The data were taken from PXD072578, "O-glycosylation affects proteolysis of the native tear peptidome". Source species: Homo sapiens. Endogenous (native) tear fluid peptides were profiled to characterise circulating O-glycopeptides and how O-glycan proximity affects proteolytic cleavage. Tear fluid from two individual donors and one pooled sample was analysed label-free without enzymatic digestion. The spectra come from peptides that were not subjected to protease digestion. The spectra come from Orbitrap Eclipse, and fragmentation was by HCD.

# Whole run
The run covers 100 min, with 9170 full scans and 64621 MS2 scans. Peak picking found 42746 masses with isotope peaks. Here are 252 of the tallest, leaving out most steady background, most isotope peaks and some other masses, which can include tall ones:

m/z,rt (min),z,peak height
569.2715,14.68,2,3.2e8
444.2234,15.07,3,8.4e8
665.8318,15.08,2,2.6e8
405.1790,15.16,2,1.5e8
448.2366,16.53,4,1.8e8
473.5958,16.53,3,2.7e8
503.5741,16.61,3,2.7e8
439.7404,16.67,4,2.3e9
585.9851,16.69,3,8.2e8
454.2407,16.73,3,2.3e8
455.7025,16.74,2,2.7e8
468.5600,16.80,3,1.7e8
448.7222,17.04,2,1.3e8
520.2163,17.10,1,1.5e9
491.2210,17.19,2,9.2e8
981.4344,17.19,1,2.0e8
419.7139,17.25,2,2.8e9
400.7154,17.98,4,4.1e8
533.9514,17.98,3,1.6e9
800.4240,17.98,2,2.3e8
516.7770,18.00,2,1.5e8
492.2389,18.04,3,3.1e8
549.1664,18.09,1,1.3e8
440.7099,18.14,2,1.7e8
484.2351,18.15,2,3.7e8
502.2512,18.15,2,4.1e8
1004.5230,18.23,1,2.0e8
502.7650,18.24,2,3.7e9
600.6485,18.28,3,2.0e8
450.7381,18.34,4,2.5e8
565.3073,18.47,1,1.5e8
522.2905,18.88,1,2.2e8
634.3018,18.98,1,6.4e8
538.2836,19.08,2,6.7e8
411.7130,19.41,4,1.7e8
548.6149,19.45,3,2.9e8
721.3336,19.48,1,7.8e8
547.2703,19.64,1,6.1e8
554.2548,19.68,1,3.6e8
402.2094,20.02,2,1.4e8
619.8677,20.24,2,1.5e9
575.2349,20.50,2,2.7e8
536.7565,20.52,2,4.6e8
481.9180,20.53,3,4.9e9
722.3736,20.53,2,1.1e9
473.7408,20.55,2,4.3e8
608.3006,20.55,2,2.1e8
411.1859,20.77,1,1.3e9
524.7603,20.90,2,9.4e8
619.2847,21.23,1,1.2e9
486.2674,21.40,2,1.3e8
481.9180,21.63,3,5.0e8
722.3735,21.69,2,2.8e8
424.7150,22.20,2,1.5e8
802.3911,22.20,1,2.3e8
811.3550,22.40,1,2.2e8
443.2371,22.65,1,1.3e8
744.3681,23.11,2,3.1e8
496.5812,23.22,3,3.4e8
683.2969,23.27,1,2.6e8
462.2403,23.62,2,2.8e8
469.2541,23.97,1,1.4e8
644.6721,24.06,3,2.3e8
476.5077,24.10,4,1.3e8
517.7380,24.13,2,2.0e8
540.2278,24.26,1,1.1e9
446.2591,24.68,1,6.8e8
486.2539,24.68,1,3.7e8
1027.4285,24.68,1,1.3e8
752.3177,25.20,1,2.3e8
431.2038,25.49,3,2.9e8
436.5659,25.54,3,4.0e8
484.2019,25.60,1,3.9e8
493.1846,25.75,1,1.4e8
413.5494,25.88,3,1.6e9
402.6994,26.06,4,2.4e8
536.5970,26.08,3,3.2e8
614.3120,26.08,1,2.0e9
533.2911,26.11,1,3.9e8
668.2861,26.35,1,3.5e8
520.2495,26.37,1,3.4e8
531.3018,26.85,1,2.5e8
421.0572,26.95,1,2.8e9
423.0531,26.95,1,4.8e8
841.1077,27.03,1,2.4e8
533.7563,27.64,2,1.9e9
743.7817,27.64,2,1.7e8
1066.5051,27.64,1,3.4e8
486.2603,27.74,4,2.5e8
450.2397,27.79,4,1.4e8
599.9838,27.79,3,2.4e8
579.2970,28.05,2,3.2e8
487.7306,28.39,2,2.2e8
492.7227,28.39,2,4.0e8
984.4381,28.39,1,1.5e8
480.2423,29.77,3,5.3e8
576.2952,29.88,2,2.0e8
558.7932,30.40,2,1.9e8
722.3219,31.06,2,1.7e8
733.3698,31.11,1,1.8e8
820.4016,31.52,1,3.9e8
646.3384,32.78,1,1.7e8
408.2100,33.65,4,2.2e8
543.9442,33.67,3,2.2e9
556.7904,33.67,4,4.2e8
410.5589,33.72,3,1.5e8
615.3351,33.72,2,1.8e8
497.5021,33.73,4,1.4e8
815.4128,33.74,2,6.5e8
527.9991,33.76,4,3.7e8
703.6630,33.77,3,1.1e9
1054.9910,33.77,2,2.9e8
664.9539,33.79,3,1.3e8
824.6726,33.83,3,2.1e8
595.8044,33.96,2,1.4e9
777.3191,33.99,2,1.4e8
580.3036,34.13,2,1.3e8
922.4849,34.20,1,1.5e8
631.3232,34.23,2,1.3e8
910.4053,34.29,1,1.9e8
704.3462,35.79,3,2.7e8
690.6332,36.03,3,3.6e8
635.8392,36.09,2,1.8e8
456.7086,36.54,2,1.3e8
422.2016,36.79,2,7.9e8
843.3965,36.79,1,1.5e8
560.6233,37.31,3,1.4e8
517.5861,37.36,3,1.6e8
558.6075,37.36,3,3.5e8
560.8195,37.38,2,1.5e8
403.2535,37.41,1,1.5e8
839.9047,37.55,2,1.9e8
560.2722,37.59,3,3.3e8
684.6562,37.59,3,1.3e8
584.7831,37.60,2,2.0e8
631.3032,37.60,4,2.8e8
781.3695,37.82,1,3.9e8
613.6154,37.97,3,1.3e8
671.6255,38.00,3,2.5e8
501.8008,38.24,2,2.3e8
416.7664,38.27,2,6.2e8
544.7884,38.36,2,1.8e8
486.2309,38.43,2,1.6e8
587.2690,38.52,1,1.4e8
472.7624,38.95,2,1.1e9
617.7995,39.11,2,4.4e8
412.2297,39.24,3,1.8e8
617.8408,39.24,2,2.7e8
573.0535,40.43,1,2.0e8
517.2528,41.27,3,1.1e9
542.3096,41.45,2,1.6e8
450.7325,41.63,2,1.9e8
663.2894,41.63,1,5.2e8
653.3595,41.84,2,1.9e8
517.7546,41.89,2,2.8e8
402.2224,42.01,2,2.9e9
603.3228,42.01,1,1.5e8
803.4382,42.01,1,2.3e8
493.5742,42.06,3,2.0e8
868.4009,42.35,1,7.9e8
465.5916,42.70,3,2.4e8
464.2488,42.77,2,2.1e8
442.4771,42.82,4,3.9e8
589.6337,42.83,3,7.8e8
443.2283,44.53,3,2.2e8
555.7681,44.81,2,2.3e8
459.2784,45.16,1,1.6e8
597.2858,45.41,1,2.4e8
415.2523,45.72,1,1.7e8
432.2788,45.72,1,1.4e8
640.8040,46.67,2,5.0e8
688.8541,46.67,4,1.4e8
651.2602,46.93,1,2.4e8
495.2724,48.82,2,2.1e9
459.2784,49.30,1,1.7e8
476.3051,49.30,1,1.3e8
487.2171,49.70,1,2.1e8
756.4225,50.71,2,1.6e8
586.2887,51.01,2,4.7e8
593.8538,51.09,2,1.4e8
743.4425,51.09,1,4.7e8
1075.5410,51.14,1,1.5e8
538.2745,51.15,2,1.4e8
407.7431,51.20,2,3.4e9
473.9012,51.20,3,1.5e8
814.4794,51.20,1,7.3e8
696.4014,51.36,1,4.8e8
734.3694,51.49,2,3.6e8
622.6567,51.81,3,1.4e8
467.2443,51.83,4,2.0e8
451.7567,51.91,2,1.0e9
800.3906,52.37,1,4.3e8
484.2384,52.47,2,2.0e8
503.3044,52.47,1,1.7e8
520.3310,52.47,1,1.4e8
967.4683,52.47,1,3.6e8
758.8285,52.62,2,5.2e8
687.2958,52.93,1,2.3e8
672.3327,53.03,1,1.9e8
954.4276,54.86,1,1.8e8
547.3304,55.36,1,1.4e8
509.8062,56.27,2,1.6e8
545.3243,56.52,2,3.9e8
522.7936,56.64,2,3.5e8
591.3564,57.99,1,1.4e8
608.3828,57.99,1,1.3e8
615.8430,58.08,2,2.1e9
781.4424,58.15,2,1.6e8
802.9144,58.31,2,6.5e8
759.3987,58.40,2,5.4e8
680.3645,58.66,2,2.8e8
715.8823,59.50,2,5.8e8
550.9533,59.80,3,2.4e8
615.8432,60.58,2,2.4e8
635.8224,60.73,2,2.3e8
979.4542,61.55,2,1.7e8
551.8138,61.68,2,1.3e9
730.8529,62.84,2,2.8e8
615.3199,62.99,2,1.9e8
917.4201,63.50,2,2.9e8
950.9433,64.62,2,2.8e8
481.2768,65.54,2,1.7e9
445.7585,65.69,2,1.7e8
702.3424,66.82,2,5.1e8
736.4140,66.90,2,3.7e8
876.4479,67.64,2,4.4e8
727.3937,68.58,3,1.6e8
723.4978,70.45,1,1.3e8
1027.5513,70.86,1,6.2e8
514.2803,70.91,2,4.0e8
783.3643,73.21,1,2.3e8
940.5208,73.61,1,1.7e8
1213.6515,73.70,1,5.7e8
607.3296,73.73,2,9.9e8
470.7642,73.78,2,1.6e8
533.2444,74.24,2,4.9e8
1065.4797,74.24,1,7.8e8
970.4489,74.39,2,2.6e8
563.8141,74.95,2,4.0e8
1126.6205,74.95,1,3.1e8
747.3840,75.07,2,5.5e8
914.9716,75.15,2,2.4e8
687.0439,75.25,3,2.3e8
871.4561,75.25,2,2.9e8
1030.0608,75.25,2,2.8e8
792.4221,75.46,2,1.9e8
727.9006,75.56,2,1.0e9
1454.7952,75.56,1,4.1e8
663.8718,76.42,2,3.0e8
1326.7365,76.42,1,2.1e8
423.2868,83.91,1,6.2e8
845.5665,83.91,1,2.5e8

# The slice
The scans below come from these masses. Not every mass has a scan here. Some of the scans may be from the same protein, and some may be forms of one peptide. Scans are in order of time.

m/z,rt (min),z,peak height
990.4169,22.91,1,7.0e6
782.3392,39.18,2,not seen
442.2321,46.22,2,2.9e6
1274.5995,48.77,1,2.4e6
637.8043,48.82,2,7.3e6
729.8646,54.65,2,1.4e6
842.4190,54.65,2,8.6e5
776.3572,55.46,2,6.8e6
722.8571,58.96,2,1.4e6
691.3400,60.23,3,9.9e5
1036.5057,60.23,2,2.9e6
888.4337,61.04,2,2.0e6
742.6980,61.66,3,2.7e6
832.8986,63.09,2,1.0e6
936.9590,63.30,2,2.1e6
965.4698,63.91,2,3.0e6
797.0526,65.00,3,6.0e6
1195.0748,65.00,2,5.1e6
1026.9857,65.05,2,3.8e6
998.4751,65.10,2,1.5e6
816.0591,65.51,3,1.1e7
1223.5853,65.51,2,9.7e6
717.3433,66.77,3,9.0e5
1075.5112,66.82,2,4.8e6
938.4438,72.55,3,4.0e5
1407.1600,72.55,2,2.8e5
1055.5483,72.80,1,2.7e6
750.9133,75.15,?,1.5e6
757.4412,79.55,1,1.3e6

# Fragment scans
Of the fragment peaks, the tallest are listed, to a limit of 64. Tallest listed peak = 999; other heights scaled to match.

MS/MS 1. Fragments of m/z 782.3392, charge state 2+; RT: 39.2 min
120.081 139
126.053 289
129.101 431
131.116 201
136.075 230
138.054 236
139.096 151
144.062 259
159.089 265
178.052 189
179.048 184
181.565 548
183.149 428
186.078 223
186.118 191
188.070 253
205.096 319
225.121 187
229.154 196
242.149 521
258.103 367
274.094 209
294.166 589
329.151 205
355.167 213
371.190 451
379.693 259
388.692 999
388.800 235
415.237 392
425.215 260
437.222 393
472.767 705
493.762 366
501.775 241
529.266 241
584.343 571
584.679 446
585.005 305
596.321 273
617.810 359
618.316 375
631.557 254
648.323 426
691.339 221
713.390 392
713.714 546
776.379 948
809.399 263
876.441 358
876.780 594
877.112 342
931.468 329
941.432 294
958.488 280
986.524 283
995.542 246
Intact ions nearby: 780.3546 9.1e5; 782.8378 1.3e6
Assignment: no reliable match

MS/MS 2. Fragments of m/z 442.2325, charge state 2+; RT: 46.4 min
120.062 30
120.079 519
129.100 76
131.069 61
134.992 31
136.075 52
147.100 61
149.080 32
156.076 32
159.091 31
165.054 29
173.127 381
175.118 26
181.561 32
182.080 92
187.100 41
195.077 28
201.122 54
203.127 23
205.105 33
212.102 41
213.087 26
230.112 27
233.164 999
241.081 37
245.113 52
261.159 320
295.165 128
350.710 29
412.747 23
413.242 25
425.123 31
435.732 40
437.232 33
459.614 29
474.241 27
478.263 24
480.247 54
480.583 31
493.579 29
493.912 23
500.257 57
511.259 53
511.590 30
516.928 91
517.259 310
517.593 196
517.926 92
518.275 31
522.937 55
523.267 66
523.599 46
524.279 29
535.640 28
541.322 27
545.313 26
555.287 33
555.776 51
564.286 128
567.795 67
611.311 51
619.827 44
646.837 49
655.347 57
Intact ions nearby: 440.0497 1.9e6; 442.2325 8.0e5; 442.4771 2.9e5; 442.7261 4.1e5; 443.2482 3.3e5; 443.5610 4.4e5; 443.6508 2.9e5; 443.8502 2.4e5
Assignment: none found

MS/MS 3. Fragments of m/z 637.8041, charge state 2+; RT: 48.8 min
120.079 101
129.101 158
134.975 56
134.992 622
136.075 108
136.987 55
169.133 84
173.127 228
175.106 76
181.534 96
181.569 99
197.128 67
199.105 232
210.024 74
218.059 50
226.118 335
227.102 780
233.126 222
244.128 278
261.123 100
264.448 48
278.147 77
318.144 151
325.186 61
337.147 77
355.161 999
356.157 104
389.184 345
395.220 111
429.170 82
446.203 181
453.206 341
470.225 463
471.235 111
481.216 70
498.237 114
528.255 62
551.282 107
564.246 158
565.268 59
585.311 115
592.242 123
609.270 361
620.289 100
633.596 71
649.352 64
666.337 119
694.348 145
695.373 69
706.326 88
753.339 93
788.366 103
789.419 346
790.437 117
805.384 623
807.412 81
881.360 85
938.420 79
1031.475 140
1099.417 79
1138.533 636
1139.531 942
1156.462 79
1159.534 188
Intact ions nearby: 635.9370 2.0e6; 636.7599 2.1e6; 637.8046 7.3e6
Assignment: YGPYQPVPEQP
Match confidence: confident
Fragment annotation:
- y3-H2O, 355.161
- y2-NH3, 227.102
- b7, 805.384
- y4, 470.225
- b5, 609.270
- int. PYQ, 389.184
- y4-NH3, 453.206
- y2-H2O, 226.118
- y2, 244.128
- int. PY-CO, 233.126
- b10, 1159.534
- int. GPYQ, 446.203
- b3, 318.144
- b9, 1031.475
- b5-NH3, 592.242
- y6, 666.337
- imm(Y), 136.075
- y5-H2O, 551.282
- b7-NH3, 788.366
- int. PY, 261.123
- b6, 706.326
- int. PV-CO, 169.133
- b4, 481.216
- int. PV, 197.128
- int. QPV, 325.186

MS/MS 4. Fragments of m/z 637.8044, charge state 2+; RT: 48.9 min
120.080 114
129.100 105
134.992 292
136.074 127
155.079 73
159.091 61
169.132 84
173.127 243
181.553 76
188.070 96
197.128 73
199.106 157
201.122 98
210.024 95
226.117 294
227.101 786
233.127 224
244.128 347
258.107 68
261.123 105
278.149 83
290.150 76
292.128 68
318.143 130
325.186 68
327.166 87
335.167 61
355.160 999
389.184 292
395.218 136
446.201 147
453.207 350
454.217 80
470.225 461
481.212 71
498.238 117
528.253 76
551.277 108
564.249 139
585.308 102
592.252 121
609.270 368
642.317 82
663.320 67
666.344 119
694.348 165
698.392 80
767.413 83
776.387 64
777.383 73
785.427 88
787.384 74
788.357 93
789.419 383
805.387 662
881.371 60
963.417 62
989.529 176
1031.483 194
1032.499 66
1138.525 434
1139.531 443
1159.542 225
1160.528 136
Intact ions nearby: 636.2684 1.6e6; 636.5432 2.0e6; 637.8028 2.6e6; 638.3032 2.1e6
Same precursor as scan 3 and at about the same time. Recurring here: that scan's b4, b5, b7, b9, b10, y2, y4 and y6.
Assignment: YGPYQPVPEQP
Match confidence: confident
Fragment annotation:
- y3-H2O, 355.160
- y2-NH3, 227.101
- b7, 805.387
- y4, 470.225
- b5, 609.270
- y4-NH3, 453.207
- y2, 244.128
- y2-H2O, 226.117
- int. PYQ, 389.184
- b10, 1159.542
- int. PY-CO, 233.127
- b9, 1031.483
- int. GPYQ, 446.201
- b3, 318.143
- imm(Y), 136.074
- b5-NH3, 592.252
- y6, 666.344
- y5-H2O, 551.277
- int. PY, 261.123
- b7-NH3, 788.357
- int. PV-CO, 169.132
- a3, 290.150
- b7-H2O, 787.384
- y7-NH3, 777.383
- int. PV, 197.128
- b4, 481.212
- int. EQ, 258.107
- int. QPV, 325.186
- int. YQ, 292.128
- y7-H2O, 776.387

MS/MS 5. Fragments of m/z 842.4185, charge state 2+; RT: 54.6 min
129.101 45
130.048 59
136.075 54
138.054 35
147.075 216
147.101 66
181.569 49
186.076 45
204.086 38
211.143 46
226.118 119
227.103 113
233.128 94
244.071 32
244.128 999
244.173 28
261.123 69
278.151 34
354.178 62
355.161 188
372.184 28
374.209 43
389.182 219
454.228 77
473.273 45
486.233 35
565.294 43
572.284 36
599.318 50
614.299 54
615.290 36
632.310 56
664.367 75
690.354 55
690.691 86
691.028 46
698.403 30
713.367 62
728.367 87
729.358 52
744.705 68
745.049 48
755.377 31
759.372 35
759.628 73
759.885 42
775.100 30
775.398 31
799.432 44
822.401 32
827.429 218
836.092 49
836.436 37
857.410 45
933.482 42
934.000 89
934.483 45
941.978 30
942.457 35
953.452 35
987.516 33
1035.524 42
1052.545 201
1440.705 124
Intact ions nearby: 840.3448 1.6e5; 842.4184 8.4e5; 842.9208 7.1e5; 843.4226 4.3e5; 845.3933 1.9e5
Assignment: VPEQPLYPQPYQPQ
Match confidence: confident
Fragment annotation:
- y2, 244.128
- int. YPQ, 389.182
- b7, 827.429
- y1, 147.075
- b9, 1052.545
- y3-NH3, 355.161
- b12, 1440.705
- y2-H2O, 226.118
- y2-NH3, 227.103
- int. YP-CO, 233.128
- b4, 454.228
- b6, 664.367
- int. YP, 261.123
- y3-H2O, 354.178
- y1-NH3, 130.048
- y5, 632.310
- imm(Y), 136.075
- int. PLYPQ, 599.318
- int. PL, 211.143
- y7, 857.410
- a7, 799.432
- int. PEQPL, 565.294
- int. PLY, 374.209
- b9-NH3, 1035.524
- int. YPQP, 486.233
- y3, 372.184

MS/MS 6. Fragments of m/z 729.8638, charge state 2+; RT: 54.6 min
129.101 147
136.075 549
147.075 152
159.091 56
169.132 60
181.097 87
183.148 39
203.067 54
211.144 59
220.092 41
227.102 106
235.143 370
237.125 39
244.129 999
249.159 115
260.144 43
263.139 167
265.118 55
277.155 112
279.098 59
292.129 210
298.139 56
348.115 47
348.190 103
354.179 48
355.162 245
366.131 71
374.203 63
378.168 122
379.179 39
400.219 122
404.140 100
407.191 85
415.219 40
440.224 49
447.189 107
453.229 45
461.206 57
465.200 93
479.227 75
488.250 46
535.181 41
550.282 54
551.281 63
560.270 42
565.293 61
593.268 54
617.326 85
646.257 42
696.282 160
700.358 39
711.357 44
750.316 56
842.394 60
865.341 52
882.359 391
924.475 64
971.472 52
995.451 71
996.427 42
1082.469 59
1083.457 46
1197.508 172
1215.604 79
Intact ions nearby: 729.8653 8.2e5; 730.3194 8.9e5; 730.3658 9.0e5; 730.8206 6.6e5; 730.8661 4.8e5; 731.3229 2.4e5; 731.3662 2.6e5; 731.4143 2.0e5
Assignment: YQPVPEQPLYPQ
Match confidence: confident
Fragment annotation:
- y2, 244.129
- imm(Y), 136.075
- int. PEQ, 355.162
- b2, 292.129
- y1, 147.075
- y2-NH3, 227.102
- y3, 407.191
- y5, 617.326
- b10, 1215.604
- int. PVPEQ, 551.281
- int. PEQPL, 565.293
- b7, 842.394
- y8, 971.472
- b4, 488.250

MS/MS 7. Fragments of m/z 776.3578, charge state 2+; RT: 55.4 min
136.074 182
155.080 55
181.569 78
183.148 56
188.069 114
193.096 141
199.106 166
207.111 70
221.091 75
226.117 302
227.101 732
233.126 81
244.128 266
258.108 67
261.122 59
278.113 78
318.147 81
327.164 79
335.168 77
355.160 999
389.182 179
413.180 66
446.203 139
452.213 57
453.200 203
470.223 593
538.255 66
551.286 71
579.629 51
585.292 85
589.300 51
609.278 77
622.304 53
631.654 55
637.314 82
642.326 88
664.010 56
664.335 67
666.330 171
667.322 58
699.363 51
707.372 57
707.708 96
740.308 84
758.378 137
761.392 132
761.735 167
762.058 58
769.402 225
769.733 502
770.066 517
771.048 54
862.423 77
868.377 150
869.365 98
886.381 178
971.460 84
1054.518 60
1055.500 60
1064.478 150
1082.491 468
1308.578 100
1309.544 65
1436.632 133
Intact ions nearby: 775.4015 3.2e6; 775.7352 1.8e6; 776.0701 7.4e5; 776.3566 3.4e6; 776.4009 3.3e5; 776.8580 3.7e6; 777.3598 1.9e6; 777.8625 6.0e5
Against scan 4, this peptide measures about 277.11 Da heavier. The peaks in common include scan 4's y2 and y4. Moved by the same mass: that scan's b7 to 1082.491 (b10 here), b9 to 1308.578 (b12 here), b10 to 1436.632 (b13 here).
Assignment: GYGYGPYQPVPEQP
Match confidence: confident
Fragment annotation:
- y3-H2O, 355.160
- y2-NH3, 227.101
- y4, 470.223
- b10, 1082.491
- y2-H2O, 226.117
- y2, 244.128
- y4-NH3, 453.200
- imm(Y), 136.074
- int. PYQ, 389.182
- b10-H2O, 1064.478
- a2, 193.096
- int. GPYQ, 446.203
- b13, 1436.632
- b12, 1308.578
- b7-H2O, 740.308
- int. PY-CO, 233.126
- b3, 278.113
- b2, 221.091
- y5-H2O, 551.286
- int. EQ, 258.108
- y9, 1054.518
- int. PY, 261.122
- y4-H2O, 452.213
- int. GP, 155.080

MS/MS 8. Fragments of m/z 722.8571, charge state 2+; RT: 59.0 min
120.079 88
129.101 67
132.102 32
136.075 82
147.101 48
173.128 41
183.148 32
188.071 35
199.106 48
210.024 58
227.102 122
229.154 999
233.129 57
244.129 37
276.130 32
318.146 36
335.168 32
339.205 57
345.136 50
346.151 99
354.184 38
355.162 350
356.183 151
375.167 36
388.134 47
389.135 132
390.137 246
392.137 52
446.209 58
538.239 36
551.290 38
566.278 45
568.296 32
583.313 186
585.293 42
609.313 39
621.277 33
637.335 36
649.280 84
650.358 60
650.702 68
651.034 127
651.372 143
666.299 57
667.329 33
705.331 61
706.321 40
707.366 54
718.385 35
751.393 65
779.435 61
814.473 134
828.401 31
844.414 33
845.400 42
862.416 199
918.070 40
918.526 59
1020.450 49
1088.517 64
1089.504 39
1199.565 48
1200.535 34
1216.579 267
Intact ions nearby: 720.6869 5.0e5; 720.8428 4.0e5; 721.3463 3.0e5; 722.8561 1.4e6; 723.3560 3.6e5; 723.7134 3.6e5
Assignment: GYGPYQPVPEQPL
Match confidence: confident
Fragment annotation:
- y2, 229.154
- int. PEQ, 355.162
- b11, 1216.579
- b8, 862.416
- y5, 583.313
- b6-NH3, 649.280
- imm(Y), 136.075
- b10, 1088.517
- y7, 779.435
- int. GPYQ, 446.209
- y3-H2O, 339.205
- b6, 666.299
- b11-NH3, 1199.565
- y5-NH3, 566.278
- b8-NH3, 845.400
- int. PVPEQ, 551.290
- b4, 375.167
- b5, 538.239
- int. YGP, 318.146
- b8-H2O, 844.414
- y1, 132.102

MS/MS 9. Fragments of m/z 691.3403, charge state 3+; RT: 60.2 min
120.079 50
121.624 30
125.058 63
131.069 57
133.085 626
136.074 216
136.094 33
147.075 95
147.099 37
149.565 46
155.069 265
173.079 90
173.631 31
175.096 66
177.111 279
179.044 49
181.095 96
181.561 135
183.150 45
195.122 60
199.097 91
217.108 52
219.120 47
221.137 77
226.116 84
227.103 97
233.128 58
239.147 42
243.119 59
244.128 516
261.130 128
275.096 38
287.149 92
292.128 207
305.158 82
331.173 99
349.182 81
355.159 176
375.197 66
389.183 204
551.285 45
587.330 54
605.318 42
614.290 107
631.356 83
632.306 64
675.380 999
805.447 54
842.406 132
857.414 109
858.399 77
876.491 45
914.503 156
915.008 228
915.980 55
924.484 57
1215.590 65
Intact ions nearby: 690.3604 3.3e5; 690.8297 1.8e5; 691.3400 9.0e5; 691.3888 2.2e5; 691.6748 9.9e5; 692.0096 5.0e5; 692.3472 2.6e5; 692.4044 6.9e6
Relative to scan 5, this peptide measures about 388.18 Da heavier. The peaks in common include that scan's y1, y2, y5 and y7. Shifted by that mass: scan 5's b4 to 842.406 (b7 here), b7 to 1215.590 (b10 here).
Assignment: YQPVPEQPLYPQPYQPQ
Match confidence: probable
Fragment annotation:
- y2, 244.128
- imm(Y), 136.074
- b2, 292.128
- b3, 389.183
- y3-NH3, 355.159
- b7, 842.406
- y7, 857.414
- int. PQPYQ, 614.290
- y2-NH3, 227.103
- y1, 147.075
- y2-H2O, 226.116
- b10, 1215.590
- y5, 632.306
- int. PVPEQ, 551.285

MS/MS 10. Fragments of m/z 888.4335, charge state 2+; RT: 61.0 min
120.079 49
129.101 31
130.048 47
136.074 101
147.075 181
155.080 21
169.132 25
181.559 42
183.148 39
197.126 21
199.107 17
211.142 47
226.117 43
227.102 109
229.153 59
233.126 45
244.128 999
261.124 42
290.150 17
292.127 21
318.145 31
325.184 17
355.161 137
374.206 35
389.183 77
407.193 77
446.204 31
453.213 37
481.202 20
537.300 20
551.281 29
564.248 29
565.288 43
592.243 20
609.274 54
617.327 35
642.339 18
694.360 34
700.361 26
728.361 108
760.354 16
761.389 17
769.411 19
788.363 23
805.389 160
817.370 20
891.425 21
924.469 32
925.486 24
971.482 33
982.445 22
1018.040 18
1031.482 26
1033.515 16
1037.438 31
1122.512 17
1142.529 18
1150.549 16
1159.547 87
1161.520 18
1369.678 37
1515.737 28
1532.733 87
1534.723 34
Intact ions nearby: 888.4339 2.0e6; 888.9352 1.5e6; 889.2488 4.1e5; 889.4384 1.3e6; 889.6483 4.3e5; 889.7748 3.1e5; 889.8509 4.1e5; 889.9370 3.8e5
Against scan 6, this peptide measures about 317.14 Da heavier. The peaks in common include that scan's y1, y2, y3, y5 and y8. Moved by the same mass: that scan's b2 to 609.274 (b5 here), b4 to 805.389 (b7 here), b7 to 1159.547 (b10 here), b10 to 1532.733 (b13 here).
Assignment: YGPYQPVPEQPLYPQ
Match confidence: confident
Fragment annotation:
- y2, 244.128
- y1, 147.075
- b7, 805.389
- int. PEQ, 355.161
- y2-NH3, 227.102
- y6-NH3, 728.361
- imm(Y), 136.074
- b13, 1532.733
- b10, 1159.547
- y3-H2O, 389.183
- y3, 407.193
- b5, 609.274
- y1-NH3, 130.048
- int. PL, 211.142
- int. PY-CO, 233.126
- y2-H2O, 226.117
- int. PY, 261.124
- int. PL-CO, 183.148
- a4, 453.213
- b12, 1369.678
- y5, 617.327
- int. PLY, 374.206
- y8, 971.482
- int. GPYQ, 446.204
- b3, 318.145
- int. PVPEQ, 551.281
- b13-NH3, 1515.737
- b9, 1031.482
- b7-NH3, 788.363
- int. YQ, 292.127
- int. GP, 155.080
- b5-NH3, 592.243
- b4, 481.202
- b10-NH3, 1142.529
- a3, 290.150

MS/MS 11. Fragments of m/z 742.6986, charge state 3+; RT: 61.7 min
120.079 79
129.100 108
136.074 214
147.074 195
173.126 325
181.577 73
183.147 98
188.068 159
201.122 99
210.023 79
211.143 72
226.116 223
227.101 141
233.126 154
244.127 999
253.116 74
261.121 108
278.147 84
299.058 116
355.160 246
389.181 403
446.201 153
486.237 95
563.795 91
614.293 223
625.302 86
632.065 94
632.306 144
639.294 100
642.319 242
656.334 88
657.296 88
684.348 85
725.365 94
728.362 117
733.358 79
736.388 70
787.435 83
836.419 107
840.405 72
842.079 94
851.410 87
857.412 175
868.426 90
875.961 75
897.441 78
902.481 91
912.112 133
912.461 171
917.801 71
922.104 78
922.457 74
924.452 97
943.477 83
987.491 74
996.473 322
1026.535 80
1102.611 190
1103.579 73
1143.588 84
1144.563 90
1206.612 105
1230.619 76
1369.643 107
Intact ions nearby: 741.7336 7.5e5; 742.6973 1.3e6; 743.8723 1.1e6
Relative to scan 9, the neutral mass is about 154.07 Da heavier. Recurring here: scan 9's y1, y2, y5 and y7. Moved by the same mass: scan 9's b2 to 446.201 (b4 here), b7 to 996.473 (b9 here).
Assignment: GPYQPVPEQPLYPQPYQPQ
Match confidence: confident
Fragment annotation:
- y2, 244.127
- int. PYQ, 389.181
- b9, 996.473
- y3-NH3, 355.160
- b6, 642.319
- int. PQPYQ, 614.293
- y2-H2O, 226.116
- imm(Y), 136.074
- y1, 147.074
- y7, 857.412
- b4, 446.201
- y5, 632.306
- y2-NH3, 227.101
- int. PEQPLY, 728.362
- b11, 1206.612
- b8, 868.426
- b8-NH3, 851.410
- b6-NH3, 625.302
- y10, 1230.619
- y7-NH3, 840.405

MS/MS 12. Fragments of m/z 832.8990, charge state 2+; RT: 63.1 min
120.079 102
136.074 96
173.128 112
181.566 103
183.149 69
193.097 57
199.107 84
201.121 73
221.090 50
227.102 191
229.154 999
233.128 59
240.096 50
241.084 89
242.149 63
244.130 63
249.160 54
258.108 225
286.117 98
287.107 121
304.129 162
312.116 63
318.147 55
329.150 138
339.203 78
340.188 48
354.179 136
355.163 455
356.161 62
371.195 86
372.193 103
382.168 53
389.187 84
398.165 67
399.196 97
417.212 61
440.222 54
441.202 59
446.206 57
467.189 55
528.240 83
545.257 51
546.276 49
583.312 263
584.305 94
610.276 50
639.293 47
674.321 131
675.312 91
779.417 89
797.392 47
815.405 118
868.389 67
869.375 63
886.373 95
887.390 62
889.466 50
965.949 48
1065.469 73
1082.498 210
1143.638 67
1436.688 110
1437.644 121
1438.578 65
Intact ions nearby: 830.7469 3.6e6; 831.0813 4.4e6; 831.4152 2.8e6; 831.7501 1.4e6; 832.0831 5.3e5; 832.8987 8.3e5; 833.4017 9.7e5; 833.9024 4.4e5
Compared with scan 7, this peptide measures about 113.08 Da heavier. Recurring here: that scan's b2 and b10. Moved by the same mass: that scan's y4 to 583.312 (y5 here).
Assignment: GYGYGPYQPVPEQPL
Match confidence: probable
Fragment annotation:
- y2, 229.154
- int. PEQ, 355.163
- y5, 583.312
- b10, 1082.498
- imm(Y), 136.074
- b8, 886.373
- y7, 779.417
- y3-H2O, 339.203
- b10-NH3, 1065.469
- a2, 193.097
- b2, 221.090
- y8-H2O, 889.466
- y3-NH3, 340.188

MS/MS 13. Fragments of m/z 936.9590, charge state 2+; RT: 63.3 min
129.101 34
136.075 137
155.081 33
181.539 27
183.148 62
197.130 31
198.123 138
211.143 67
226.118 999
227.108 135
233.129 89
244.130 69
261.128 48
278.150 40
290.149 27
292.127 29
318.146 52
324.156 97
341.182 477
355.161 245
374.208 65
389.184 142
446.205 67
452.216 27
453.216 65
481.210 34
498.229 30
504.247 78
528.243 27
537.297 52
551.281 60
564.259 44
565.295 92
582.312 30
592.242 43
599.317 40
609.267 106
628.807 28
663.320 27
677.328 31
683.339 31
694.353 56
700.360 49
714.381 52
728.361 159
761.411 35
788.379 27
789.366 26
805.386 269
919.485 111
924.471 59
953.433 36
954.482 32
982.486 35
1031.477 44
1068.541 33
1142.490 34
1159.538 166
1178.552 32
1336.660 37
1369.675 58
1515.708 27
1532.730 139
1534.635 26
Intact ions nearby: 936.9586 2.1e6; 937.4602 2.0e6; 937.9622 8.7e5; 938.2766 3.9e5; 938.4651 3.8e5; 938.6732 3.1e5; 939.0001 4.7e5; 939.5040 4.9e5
Compared with scan 10, the neutral mass is about 97.05 Da heavier. Shared peaks include scan 10's b3, b4, b5, b7, b9, b10, b12 and b13. Moved by the same mass: scan 10's y1 to 244.130 (y2 here), y2 to 341.182 (y3 here), y3 to 504.247 (y4 here), y5 to 714.381 (y6 here), y8 to 1068.541 (y9 here).
Assignment: YGPYQPVPEQPLYPQP
Match confidence: confident
Fragment annotation:
- y2-H2O, 226.118
- y3, 341.182
- b7, 805.386
- int. PEQ, 355.161
- b10, 1159.538
- int. PEQPLY, 728.361
- int. PYQ, 389.184
- b13, 1532.730
- imm(Y), 136.075
- b5, 609.267
- y3-NH3, 324.156
- int. PEQPL, 565.295
- y4, 504.247
- y2, 244.130
- int. GPYQ, 446.205
- int. PLY, 374.208
- a4, 453.216
- int. PVPEQ, 551.281
- b12, 1369.675
- y6, 714.381
- b3, 318.146
- b9, 1031.477
- b5-NH3, 592.242
- int. PLYPQ, 599.317
- b4, 481.210
- y9, 1068.541
- a3, 290.149
- b13-NH3, 1515.708
- int. PEQP, 452.216

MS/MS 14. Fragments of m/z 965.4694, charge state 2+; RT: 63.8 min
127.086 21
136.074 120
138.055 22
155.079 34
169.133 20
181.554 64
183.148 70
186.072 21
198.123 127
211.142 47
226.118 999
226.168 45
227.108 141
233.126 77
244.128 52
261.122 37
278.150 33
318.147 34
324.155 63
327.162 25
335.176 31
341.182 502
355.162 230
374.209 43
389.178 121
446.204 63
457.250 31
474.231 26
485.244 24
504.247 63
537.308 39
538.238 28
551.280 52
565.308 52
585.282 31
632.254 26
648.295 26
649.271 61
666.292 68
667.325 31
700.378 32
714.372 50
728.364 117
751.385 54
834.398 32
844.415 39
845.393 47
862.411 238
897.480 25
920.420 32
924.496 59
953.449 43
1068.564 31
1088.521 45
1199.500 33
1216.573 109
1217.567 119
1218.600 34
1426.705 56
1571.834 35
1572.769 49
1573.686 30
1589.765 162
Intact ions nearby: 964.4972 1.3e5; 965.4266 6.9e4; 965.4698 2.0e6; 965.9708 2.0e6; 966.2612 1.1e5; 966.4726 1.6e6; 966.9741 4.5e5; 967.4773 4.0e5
Compared with scan 13, this peptide measures about 57.02 Da heavier. Shared peaks include scan 13's y2, y3 and y4. Moved by the same mass: scan 13's b4 to 538.238 (b5 here), b5 to 666.292 (b6 here), b7 to 862.411 (b8 here), b9 to 1088.521 (b10 here), b10 to 1216.573 (b11 here).
Assignment: GYGPYQPVPEQPLYPQP
Match confidence: confident
Fragment annotation:
- y2-H2O, 226.118
- y3, 341.182
- b8, 862.411
- int. PEQ, 355.162
- b14, 1589.765
- imm(Y), 136.074
- b11 isotope, 1217.567
- int. PEQPLY, 728.364
- b11, 1216.573
- b6, 666.292
- int. GPYQ, 446.204
- y4, 504.247
- y3-NH3, 324.155
- b6-NH3, 649.271
- b13, 1426.705
- y2, 244.128
- int. PVPEQ, 551.280
- b8-NH3, 845.393
- b10, 1088.521
- int. PLY, 374.209
- int. YGP, 318.147
- b5, 538.238

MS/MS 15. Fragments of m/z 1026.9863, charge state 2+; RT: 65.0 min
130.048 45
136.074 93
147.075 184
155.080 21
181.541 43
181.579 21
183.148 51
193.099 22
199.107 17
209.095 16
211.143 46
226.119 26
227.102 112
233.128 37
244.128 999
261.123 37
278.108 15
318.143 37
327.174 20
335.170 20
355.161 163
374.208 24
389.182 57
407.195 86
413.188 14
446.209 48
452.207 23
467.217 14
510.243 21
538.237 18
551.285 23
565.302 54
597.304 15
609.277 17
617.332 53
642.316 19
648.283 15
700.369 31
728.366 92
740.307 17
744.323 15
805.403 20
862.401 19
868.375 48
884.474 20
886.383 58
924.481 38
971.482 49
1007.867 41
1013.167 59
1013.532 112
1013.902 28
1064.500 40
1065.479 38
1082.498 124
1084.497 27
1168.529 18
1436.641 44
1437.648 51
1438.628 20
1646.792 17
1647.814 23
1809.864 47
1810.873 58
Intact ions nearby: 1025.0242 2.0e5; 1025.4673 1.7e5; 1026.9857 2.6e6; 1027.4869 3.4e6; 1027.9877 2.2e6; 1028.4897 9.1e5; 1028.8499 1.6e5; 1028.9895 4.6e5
Against scan 10, the neutral mass is about 277.11 Da heavier. Recurring here: that scan's y1, y2, y3, y5 and y8. Shifted by that mass: scan 10's b5 to 886.383 (b8 here), b7 to 1082.498 (b10 here), b10 to 1436.641 (b13 here), b12 to 1646.792 (b15 here), b13 to 1809.864 (b16 here).
Assignment: GYGYGPYQPVPEQPLYPQ
Match confidence: probable
Fragment annotation:
- y2, 244.128
- y1, 147.075
- int. PEQ, 355.161
- b10, 1082.498
- y2-NH3, 227.102
- imm(Y), 136.074
- y6-NH3, 728.366
- y3, 407.195
- b16 isotope, 1810.873
- b8, 886.383
- y3-H2O, 389.182
- int. PEQPL, 565.302
- y5, 617.332
- int. PL-CO, 183.148
- b13 isotope, 1437.648
- y8, 971.482
- b8-H2O, 868.375
- b16, 1809.864
- int. PL, 211.143
- y1-NH3, 130.048
- b13, 1436.641
- b10-H2O, 1064.500
- b10-NH3, 1065.479
- int. YGP, 318.143
- int. PY-CO, 233.128
- int. PY, 261.123
- y2-H2O, 226.119
- int. PLY, 374.208
- int. PVPEQ, 551.285
- a2, 193.099
- b7-H2O, 740.307
- b15, 1646.792

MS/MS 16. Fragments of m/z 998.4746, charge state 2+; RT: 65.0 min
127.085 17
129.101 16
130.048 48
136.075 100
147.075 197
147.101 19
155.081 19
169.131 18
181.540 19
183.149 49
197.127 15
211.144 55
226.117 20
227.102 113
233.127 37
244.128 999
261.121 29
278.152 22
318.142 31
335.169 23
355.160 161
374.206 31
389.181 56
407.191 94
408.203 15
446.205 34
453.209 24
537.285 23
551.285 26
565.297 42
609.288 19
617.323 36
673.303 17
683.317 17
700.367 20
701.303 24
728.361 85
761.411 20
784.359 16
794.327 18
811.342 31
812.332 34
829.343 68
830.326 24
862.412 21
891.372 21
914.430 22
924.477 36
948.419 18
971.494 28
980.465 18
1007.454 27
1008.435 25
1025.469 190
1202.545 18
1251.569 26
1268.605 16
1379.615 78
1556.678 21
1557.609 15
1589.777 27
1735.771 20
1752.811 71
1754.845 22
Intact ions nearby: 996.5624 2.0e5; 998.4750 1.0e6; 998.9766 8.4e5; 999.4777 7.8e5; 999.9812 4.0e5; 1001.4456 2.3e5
Compared with scan 15, this peptide measures about 57.02 Da lighter. The peaks in common include that scan's y1, y2, y3, y5 and y8. Shifted by that mass: scan 15's b8 to 829.343 (b7 here), b10 to 1025.469 (b9 here), b13 to 1379.615 (b12 here), b15 to 1589.777 (b14 here), b16 to 1752.811 (b15 here).
Assignment: YGYGPYQPVPEQPLYPQ
Match confidence: confident
Fragment annotation:
- y2, 244.128
- y1, 147.075
- b9, 1025.469
- int. PEQ, 355.160
- y2-NH3, 227.102
- imm(Y), 136.075
- y3, 407.191
- y6-NH3, 728.361
- b12, 1379.615
- b15, 1752.811
- b7, 829.343
- y3-H2O, 389.181
- int. PL, 211.144
- int. PL-CO, 183.149
- y1-NH3, 130.048
- int. PEQPL, 565.297
- int. PY-CO, 233.127
- y5, 617.323
- int. GPYQ, 446.205
- b7-NH3, 812.332
- int. YGP, 318.142
- b7-H2O, 811.342
- int. PLY, 374.206
- int. PY, 261.121
- y8, 971.494
- b9-H2O, 1007.454
- b14, 1589.777
- int. PVPEQ, 551.285
- b11, 1251.569
- b9-NH3, 1008.435
- b6, 701.303
- b15-NH3, 1735.771
- y2-H2O, 226.117
- int. GP, 155.081
- int. PV-CO, 169.131
- int. GP-CO, 127.085
- int. PV, 197.127

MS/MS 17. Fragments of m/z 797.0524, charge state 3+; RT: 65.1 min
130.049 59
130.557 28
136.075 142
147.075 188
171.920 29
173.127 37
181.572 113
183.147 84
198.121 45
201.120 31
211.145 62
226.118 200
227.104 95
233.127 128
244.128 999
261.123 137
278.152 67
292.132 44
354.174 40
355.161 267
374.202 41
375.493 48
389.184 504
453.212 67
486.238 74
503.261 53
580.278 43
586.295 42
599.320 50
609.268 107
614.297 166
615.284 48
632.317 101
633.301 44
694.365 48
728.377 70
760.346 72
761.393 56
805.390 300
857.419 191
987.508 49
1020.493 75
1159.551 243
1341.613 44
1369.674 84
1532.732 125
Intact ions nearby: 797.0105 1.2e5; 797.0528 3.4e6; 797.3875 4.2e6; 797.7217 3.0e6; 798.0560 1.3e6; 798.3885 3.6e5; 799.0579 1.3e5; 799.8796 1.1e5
Compared with scan 11, this peptide measures about 163.06 Da heavier. Recurring here: that scan's y1, y2 and y7. Moved by the same mass: scan 11's b4 to 609.268 (b5 here), b6 to 805.390 (b7 here), b9 to 1159.551 (b10 here), b11 to 1369.674 (b12 here).
Assignment: YGPYQPVPEQPLYPQPYQPQ
Match confidence: probable
Fragment annotation:
- y2, 244.128
- int. PYQ, 389.184
- b7, 805.390
- y3-NH3, 355.161
- b10, 1159.551
- y2-H2O, 226.118
- y7, 857.419
- y1, 147.075
- int. PQPYQ, 614.297
- imm(Y), 136.075
- int. PY, 261.123
- b13, 1532.732
- b5, 609.268
- y2-NH3, 227.104
- b12, 1369.674
- y8, 1020.493
- int. PYQP, 486.238
- int. PL, 211.145
- y1-NH3, 130.049
- int. PLYPQ, 599.320
- y5-NH3, 615.284
- int. YQ, 292.132

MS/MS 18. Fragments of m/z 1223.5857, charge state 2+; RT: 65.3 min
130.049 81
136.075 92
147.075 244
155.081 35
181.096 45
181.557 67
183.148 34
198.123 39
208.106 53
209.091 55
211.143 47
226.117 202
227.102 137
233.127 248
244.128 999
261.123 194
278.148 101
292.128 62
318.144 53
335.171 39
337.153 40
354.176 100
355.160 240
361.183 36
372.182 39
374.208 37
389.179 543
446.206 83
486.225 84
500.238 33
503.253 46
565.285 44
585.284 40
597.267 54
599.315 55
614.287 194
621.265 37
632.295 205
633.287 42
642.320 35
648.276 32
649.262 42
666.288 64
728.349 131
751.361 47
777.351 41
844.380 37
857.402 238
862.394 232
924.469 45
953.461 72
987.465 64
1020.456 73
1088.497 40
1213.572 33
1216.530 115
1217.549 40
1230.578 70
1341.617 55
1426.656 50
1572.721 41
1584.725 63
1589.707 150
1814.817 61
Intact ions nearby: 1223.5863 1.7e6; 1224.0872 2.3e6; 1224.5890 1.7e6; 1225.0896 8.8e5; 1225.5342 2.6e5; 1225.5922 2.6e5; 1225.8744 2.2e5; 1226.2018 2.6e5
Relative to scan 17, the neutral mass is about 57.02 Da heavier. Recurring here: that scan's y1, y2 and y7. Shifted by that mass: that scan's b5 to 666.288 (b6 here), b7 to 862.394 (b8 here).
Assignment: GYGPYQPVPEQPLYPQPYQPQ
Match confidence: probable
Fragment annotation:
- y2, 244.128
- int. PYQ, 389.179
- int. PY-CO, 233.127
- y1, 147.075
- y3-NH3, 355.160
- y7, 857.402
- b8, 862.394
- y5, 632.295
- y2-H2O, 226.117
- int. PY, 261.123
- int. PQPYQ, 614.287
- y2-NH3, 227.102
- int. PEQPLY, 728.349
- b11, 1216.530
- y3-H2O, 354.176
- imm(Y), 136.075
- y1-NH3, 130.049
- y8, 1020.456
- b6, 666.288
- y13, 1584.725
- int. YQ, 292.128
- int. PLYPQ, 599.315
- y11-NH3, 1341.617
- int. YGP, 318.144
- int. PL, 211.143
- b6-NH3, 649.262
- b14-NH3, 1572.721
- b10, 1088.497
- y3, 372.182
- b8-H2O, 844.380
- int. GP, 155.081
- int. PL-CO, 183.148
- y10-NH3, 1213.572
- b6-H2O, 648.276

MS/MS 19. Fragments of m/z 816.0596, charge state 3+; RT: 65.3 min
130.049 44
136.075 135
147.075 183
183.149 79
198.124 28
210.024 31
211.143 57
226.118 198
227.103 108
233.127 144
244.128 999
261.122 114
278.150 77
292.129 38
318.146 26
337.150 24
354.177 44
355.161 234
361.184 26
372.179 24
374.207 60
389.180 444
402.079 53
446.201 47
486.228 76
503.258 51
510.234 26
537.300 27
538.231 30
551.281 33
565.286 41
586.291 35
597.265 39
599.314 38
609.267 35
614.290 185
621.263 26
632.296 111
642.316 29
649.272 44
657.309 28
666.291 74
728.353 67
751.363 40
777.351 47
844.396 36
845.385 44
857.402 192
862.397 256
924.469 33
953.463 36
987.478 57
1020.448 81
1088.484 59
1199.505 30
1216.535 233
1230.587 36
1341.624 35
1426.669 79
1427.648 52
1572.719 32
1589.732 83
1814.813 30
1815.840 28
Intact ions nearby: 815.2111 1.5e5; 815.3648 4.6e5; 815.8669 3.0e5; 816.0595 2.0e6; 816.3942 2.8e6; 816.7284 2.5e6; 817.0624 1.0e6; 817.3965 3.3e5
Same neutral mass as scan 18, at another charge and at about the same time. The peaks in common include that scan's b10, b11, y1, y2, y3, y5, y7 and y8.
Assignment: GYGPYQPVPEQPLYPQPYQPQ
Match confidence: probable
Fragment annotation:
- y2, 244.128
- int. PYQ, 389.180
- b8, 862.397
- y3-NH3, 355.161
- b11, 1216.535
- y2-H2O, 226.118
- y7, 857.402
- int. PQPYQ, 614.290
- y1, 147.075
- int. PY-CO, 233.127
- imm(Y), 136.075
- int. PY, 261.122
- y5, 632.296
- y2-NH3, 227.103
- b14, 1589.732
- y8, 1020.448
- b13, 1426.669
- int. PL-CO, 183.149
- int. PYQP, 486.228
- b6, 666.291
- int. PEQPLY, 728.353
- b10, 1088.484
- int. PL, 211.143
- int. GPYQ, 446.201
- b6-NH3, 649.272
- y1-NH3, 130.049
- b8-NH3, 845.385
- int. PLYPQ, 599.314
- b8-H2O, 844.396
- y10, 1230.587
- y11-NH3, 1341.624
- b14-NH3, 1572.719
- b11-NH3, 1199.505
- b5, 538.231
- y3, 372.179

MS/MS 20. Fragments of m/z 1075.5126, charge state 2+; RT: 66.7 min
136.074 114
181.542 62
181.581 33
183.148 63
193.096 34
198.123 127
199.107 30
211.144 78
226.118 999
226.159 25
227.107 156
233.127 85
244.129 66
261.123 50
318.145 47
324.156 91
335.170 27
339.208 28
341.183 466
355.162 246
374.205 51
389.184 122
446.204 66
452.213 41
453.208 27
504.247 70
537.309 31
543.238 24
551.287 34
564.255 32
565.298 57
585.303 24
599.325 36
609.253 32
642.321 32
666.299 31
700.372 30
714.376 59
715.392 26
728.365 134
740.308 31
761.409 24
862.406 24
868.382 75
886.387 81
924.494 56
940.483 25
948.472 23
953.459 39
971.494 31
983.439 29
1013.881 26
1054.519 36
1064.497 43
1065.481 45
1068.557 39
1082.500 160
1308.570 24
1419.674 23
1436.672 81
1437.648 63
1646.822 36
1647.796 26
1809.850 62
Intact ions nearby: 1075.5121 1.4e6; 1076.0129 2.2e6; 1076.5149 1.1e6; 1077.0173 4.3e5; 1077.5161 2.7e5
Against scan 15, the neutral mass is about 97.05 Da heavier. The peaks in common include that scan's b8, b10, b13 and b16. Shifted by that mass: scan 15's y1 to 244.129 (y2 here), y2 to 341.183 (y3 here), y3 to 504.247 (y4 here), y5 to 714.376 (y6 here), y8 to 1068.557 (y9 here).
Assignment: GYGYGPYQPVPEQPLYPQP
Match confidence: confident
Fragment annotation:
- y2-H2O, 226.118
- y3, 341.183
- int. PEQ, 355.162
- b10, 1082.500
- y2-NH3, 227.107
- int. PEQPLY, 728.365
- int. PYQ, 389.184
- imm(Y), 136.074
- y3-NH3, 324.156
- b13, 1436.672
- b8, 886.387
- y4, 504.247
- y2, 244.129
- int. GPYQ, 446.204
- b16, 1809.850
- y6, 714.376
- int. PEQPL, 565.298
- int. YGP, 318.145
- b10-NH3, 1065.481
- b10-H2O, 1064.497
- int. PEQP, 452.213
- y9, 1068.557
- y8-H2O, 953.459
- int. PLYPQ, 599.325
- a2, 193.096
- int. PVPEQ, 551.287
- b7-H2O, 740.308
- y8, 971.494
- b9, 983.439
- int. PYQPV, 585.303
- b12, 1308.570

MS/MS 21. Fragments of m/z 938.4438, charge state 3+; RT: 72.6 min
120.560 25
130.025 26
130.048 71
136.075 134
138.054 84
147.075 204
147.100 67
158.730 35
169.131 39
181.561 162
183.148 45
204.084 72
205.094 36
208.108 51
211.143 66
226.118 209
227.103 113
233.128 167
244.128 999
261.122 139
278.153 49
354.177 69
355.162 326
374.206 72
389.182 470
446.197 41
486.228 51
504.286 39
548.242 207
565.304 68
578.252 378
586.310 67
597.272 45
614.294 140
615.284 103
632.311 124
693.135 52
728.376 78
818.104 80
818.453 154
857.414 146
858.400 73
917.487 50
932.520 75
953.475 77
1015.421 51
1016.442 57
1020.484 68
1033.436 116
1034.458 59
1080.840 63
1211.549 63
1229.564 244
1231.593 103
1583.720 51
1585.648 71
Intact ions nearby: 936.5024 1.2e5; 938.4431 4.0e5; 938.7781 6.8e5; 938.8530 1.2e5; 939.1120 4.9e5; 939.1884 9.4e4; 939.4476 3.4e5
Against scan 19, the neutral mass is about 367.15 Da heavier. Shared peaks include scan 19's y1, y2, y5 and y7. Shifted by that mass: scan 19's b6 to 1033.436 (b9 here), b8 to 1229.564 (b11 here), b11 to 1583.720 (b14 here).
Assignment: FGYGYGPYQPVPEQPLYPQPYQPQ
Match confidence: probable
Fragment annotation:
- y2, 244.128
- int. PYQ, 389.182
- y3-NH3, 355.162
- b11, 1229.564
- y2-H2O, 226.118
- y1, 147.075
- int. PY-CO, 233.128
- y7, 857.414
- int. PQPYQ, 614.294
- int. PY, 261.122
- imm(Y), 136.075
- y5, 632.311
- b9, 1033.436
- y2-NH3, 227.103
- y5-NH3, 615.284
- int. PLY, 374.206
- y1-NH3, 130.048
- y3-H2O, 354.177
- y8, 1020.484
- int. PL, 211.143
- b11-H2O, 1211.549
- b9-H2O, 1015.421
- b14, 1583.720
- int. PL-CO, 183.148
- b2, 205.094

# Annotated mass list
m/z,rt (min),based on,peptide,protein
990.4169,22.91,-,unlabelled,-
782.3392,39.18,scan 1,unlabelled,-
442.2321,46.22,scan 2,unlabelled,-
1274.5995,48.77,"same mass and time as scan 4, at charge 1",YGPYQPVPEQP,STATH
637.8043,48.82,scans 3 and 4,YGPYQPVPEQP,STATH
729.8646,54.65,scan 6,YQPVPEQPLYPQ,STATH
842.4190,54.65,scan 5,VPEQPLYPQPYQPQ,STATH
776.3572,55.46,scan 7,GYGYGPYQPVPEQP,STATH
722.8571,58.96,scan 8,GYGPYQPVPEQPL,STATH
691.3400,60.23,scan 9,YQPVPEQPLYPQPYQPQ,STATH
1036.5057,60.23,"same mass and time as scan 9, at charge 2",YQPVPEQPLYPQPYQPQ,STATH
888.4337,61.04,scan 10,YGPYQPVPEQPLYPQ,STATH
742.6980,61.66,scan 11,GPYQPVPEQPLYPQPYQPQ,STATH
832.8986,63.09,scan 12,GYGYGPYQPVPEQPL,STATH
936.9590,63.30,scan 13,YGPYQPVPEQPLYPQP,STATH
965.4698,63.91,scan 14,GYGPYQPVPEQPLYPQP,STATH
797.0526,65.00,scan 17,YGPYQPVPEQPLYPQPYQPQ,STATH
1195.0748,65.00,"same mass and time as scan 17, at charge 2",YGPYQPVPEQPLYPQPYQPQ,STATH
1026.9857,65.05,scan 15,GYGYGPYQPVPEQPLYPQ,STATH
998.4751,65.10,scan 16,YGYGPYQPVPEQPLYPQ,STATH
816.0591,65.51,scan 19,GYGPYQPVPEQPLYPQPYQPQ,STATH
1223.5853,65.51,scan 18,GYGPYQPVPEQPLYPQPYQPQ,STATH
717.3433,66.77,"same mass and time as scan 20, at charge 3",GYGYGPYQPVPEQPLYPQP,STATH
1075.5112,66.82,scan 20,GYGYGPYQPVPEQPLYPQP,STATH
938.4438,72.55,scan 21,FGYGYGPYQPVPEQPLYPQPYQPQ,STATH
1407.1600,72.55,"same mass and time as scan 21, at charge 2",FGYGYGPYQPVPEQPLYPQPYQPQ,STATH
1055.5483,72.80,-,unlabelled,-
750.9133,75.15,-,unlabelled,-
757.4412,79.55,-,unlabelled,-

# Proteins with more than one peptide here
- Scans 3, 4, 5, 6, 7, 8, 9, 10, 11, 12, 13, 14, 15, 16, 17, 18, 19, 20 and 21: 17 peptides of Statherin (STATH, P02808). These scans cover residues 33-56 of its 62 residues.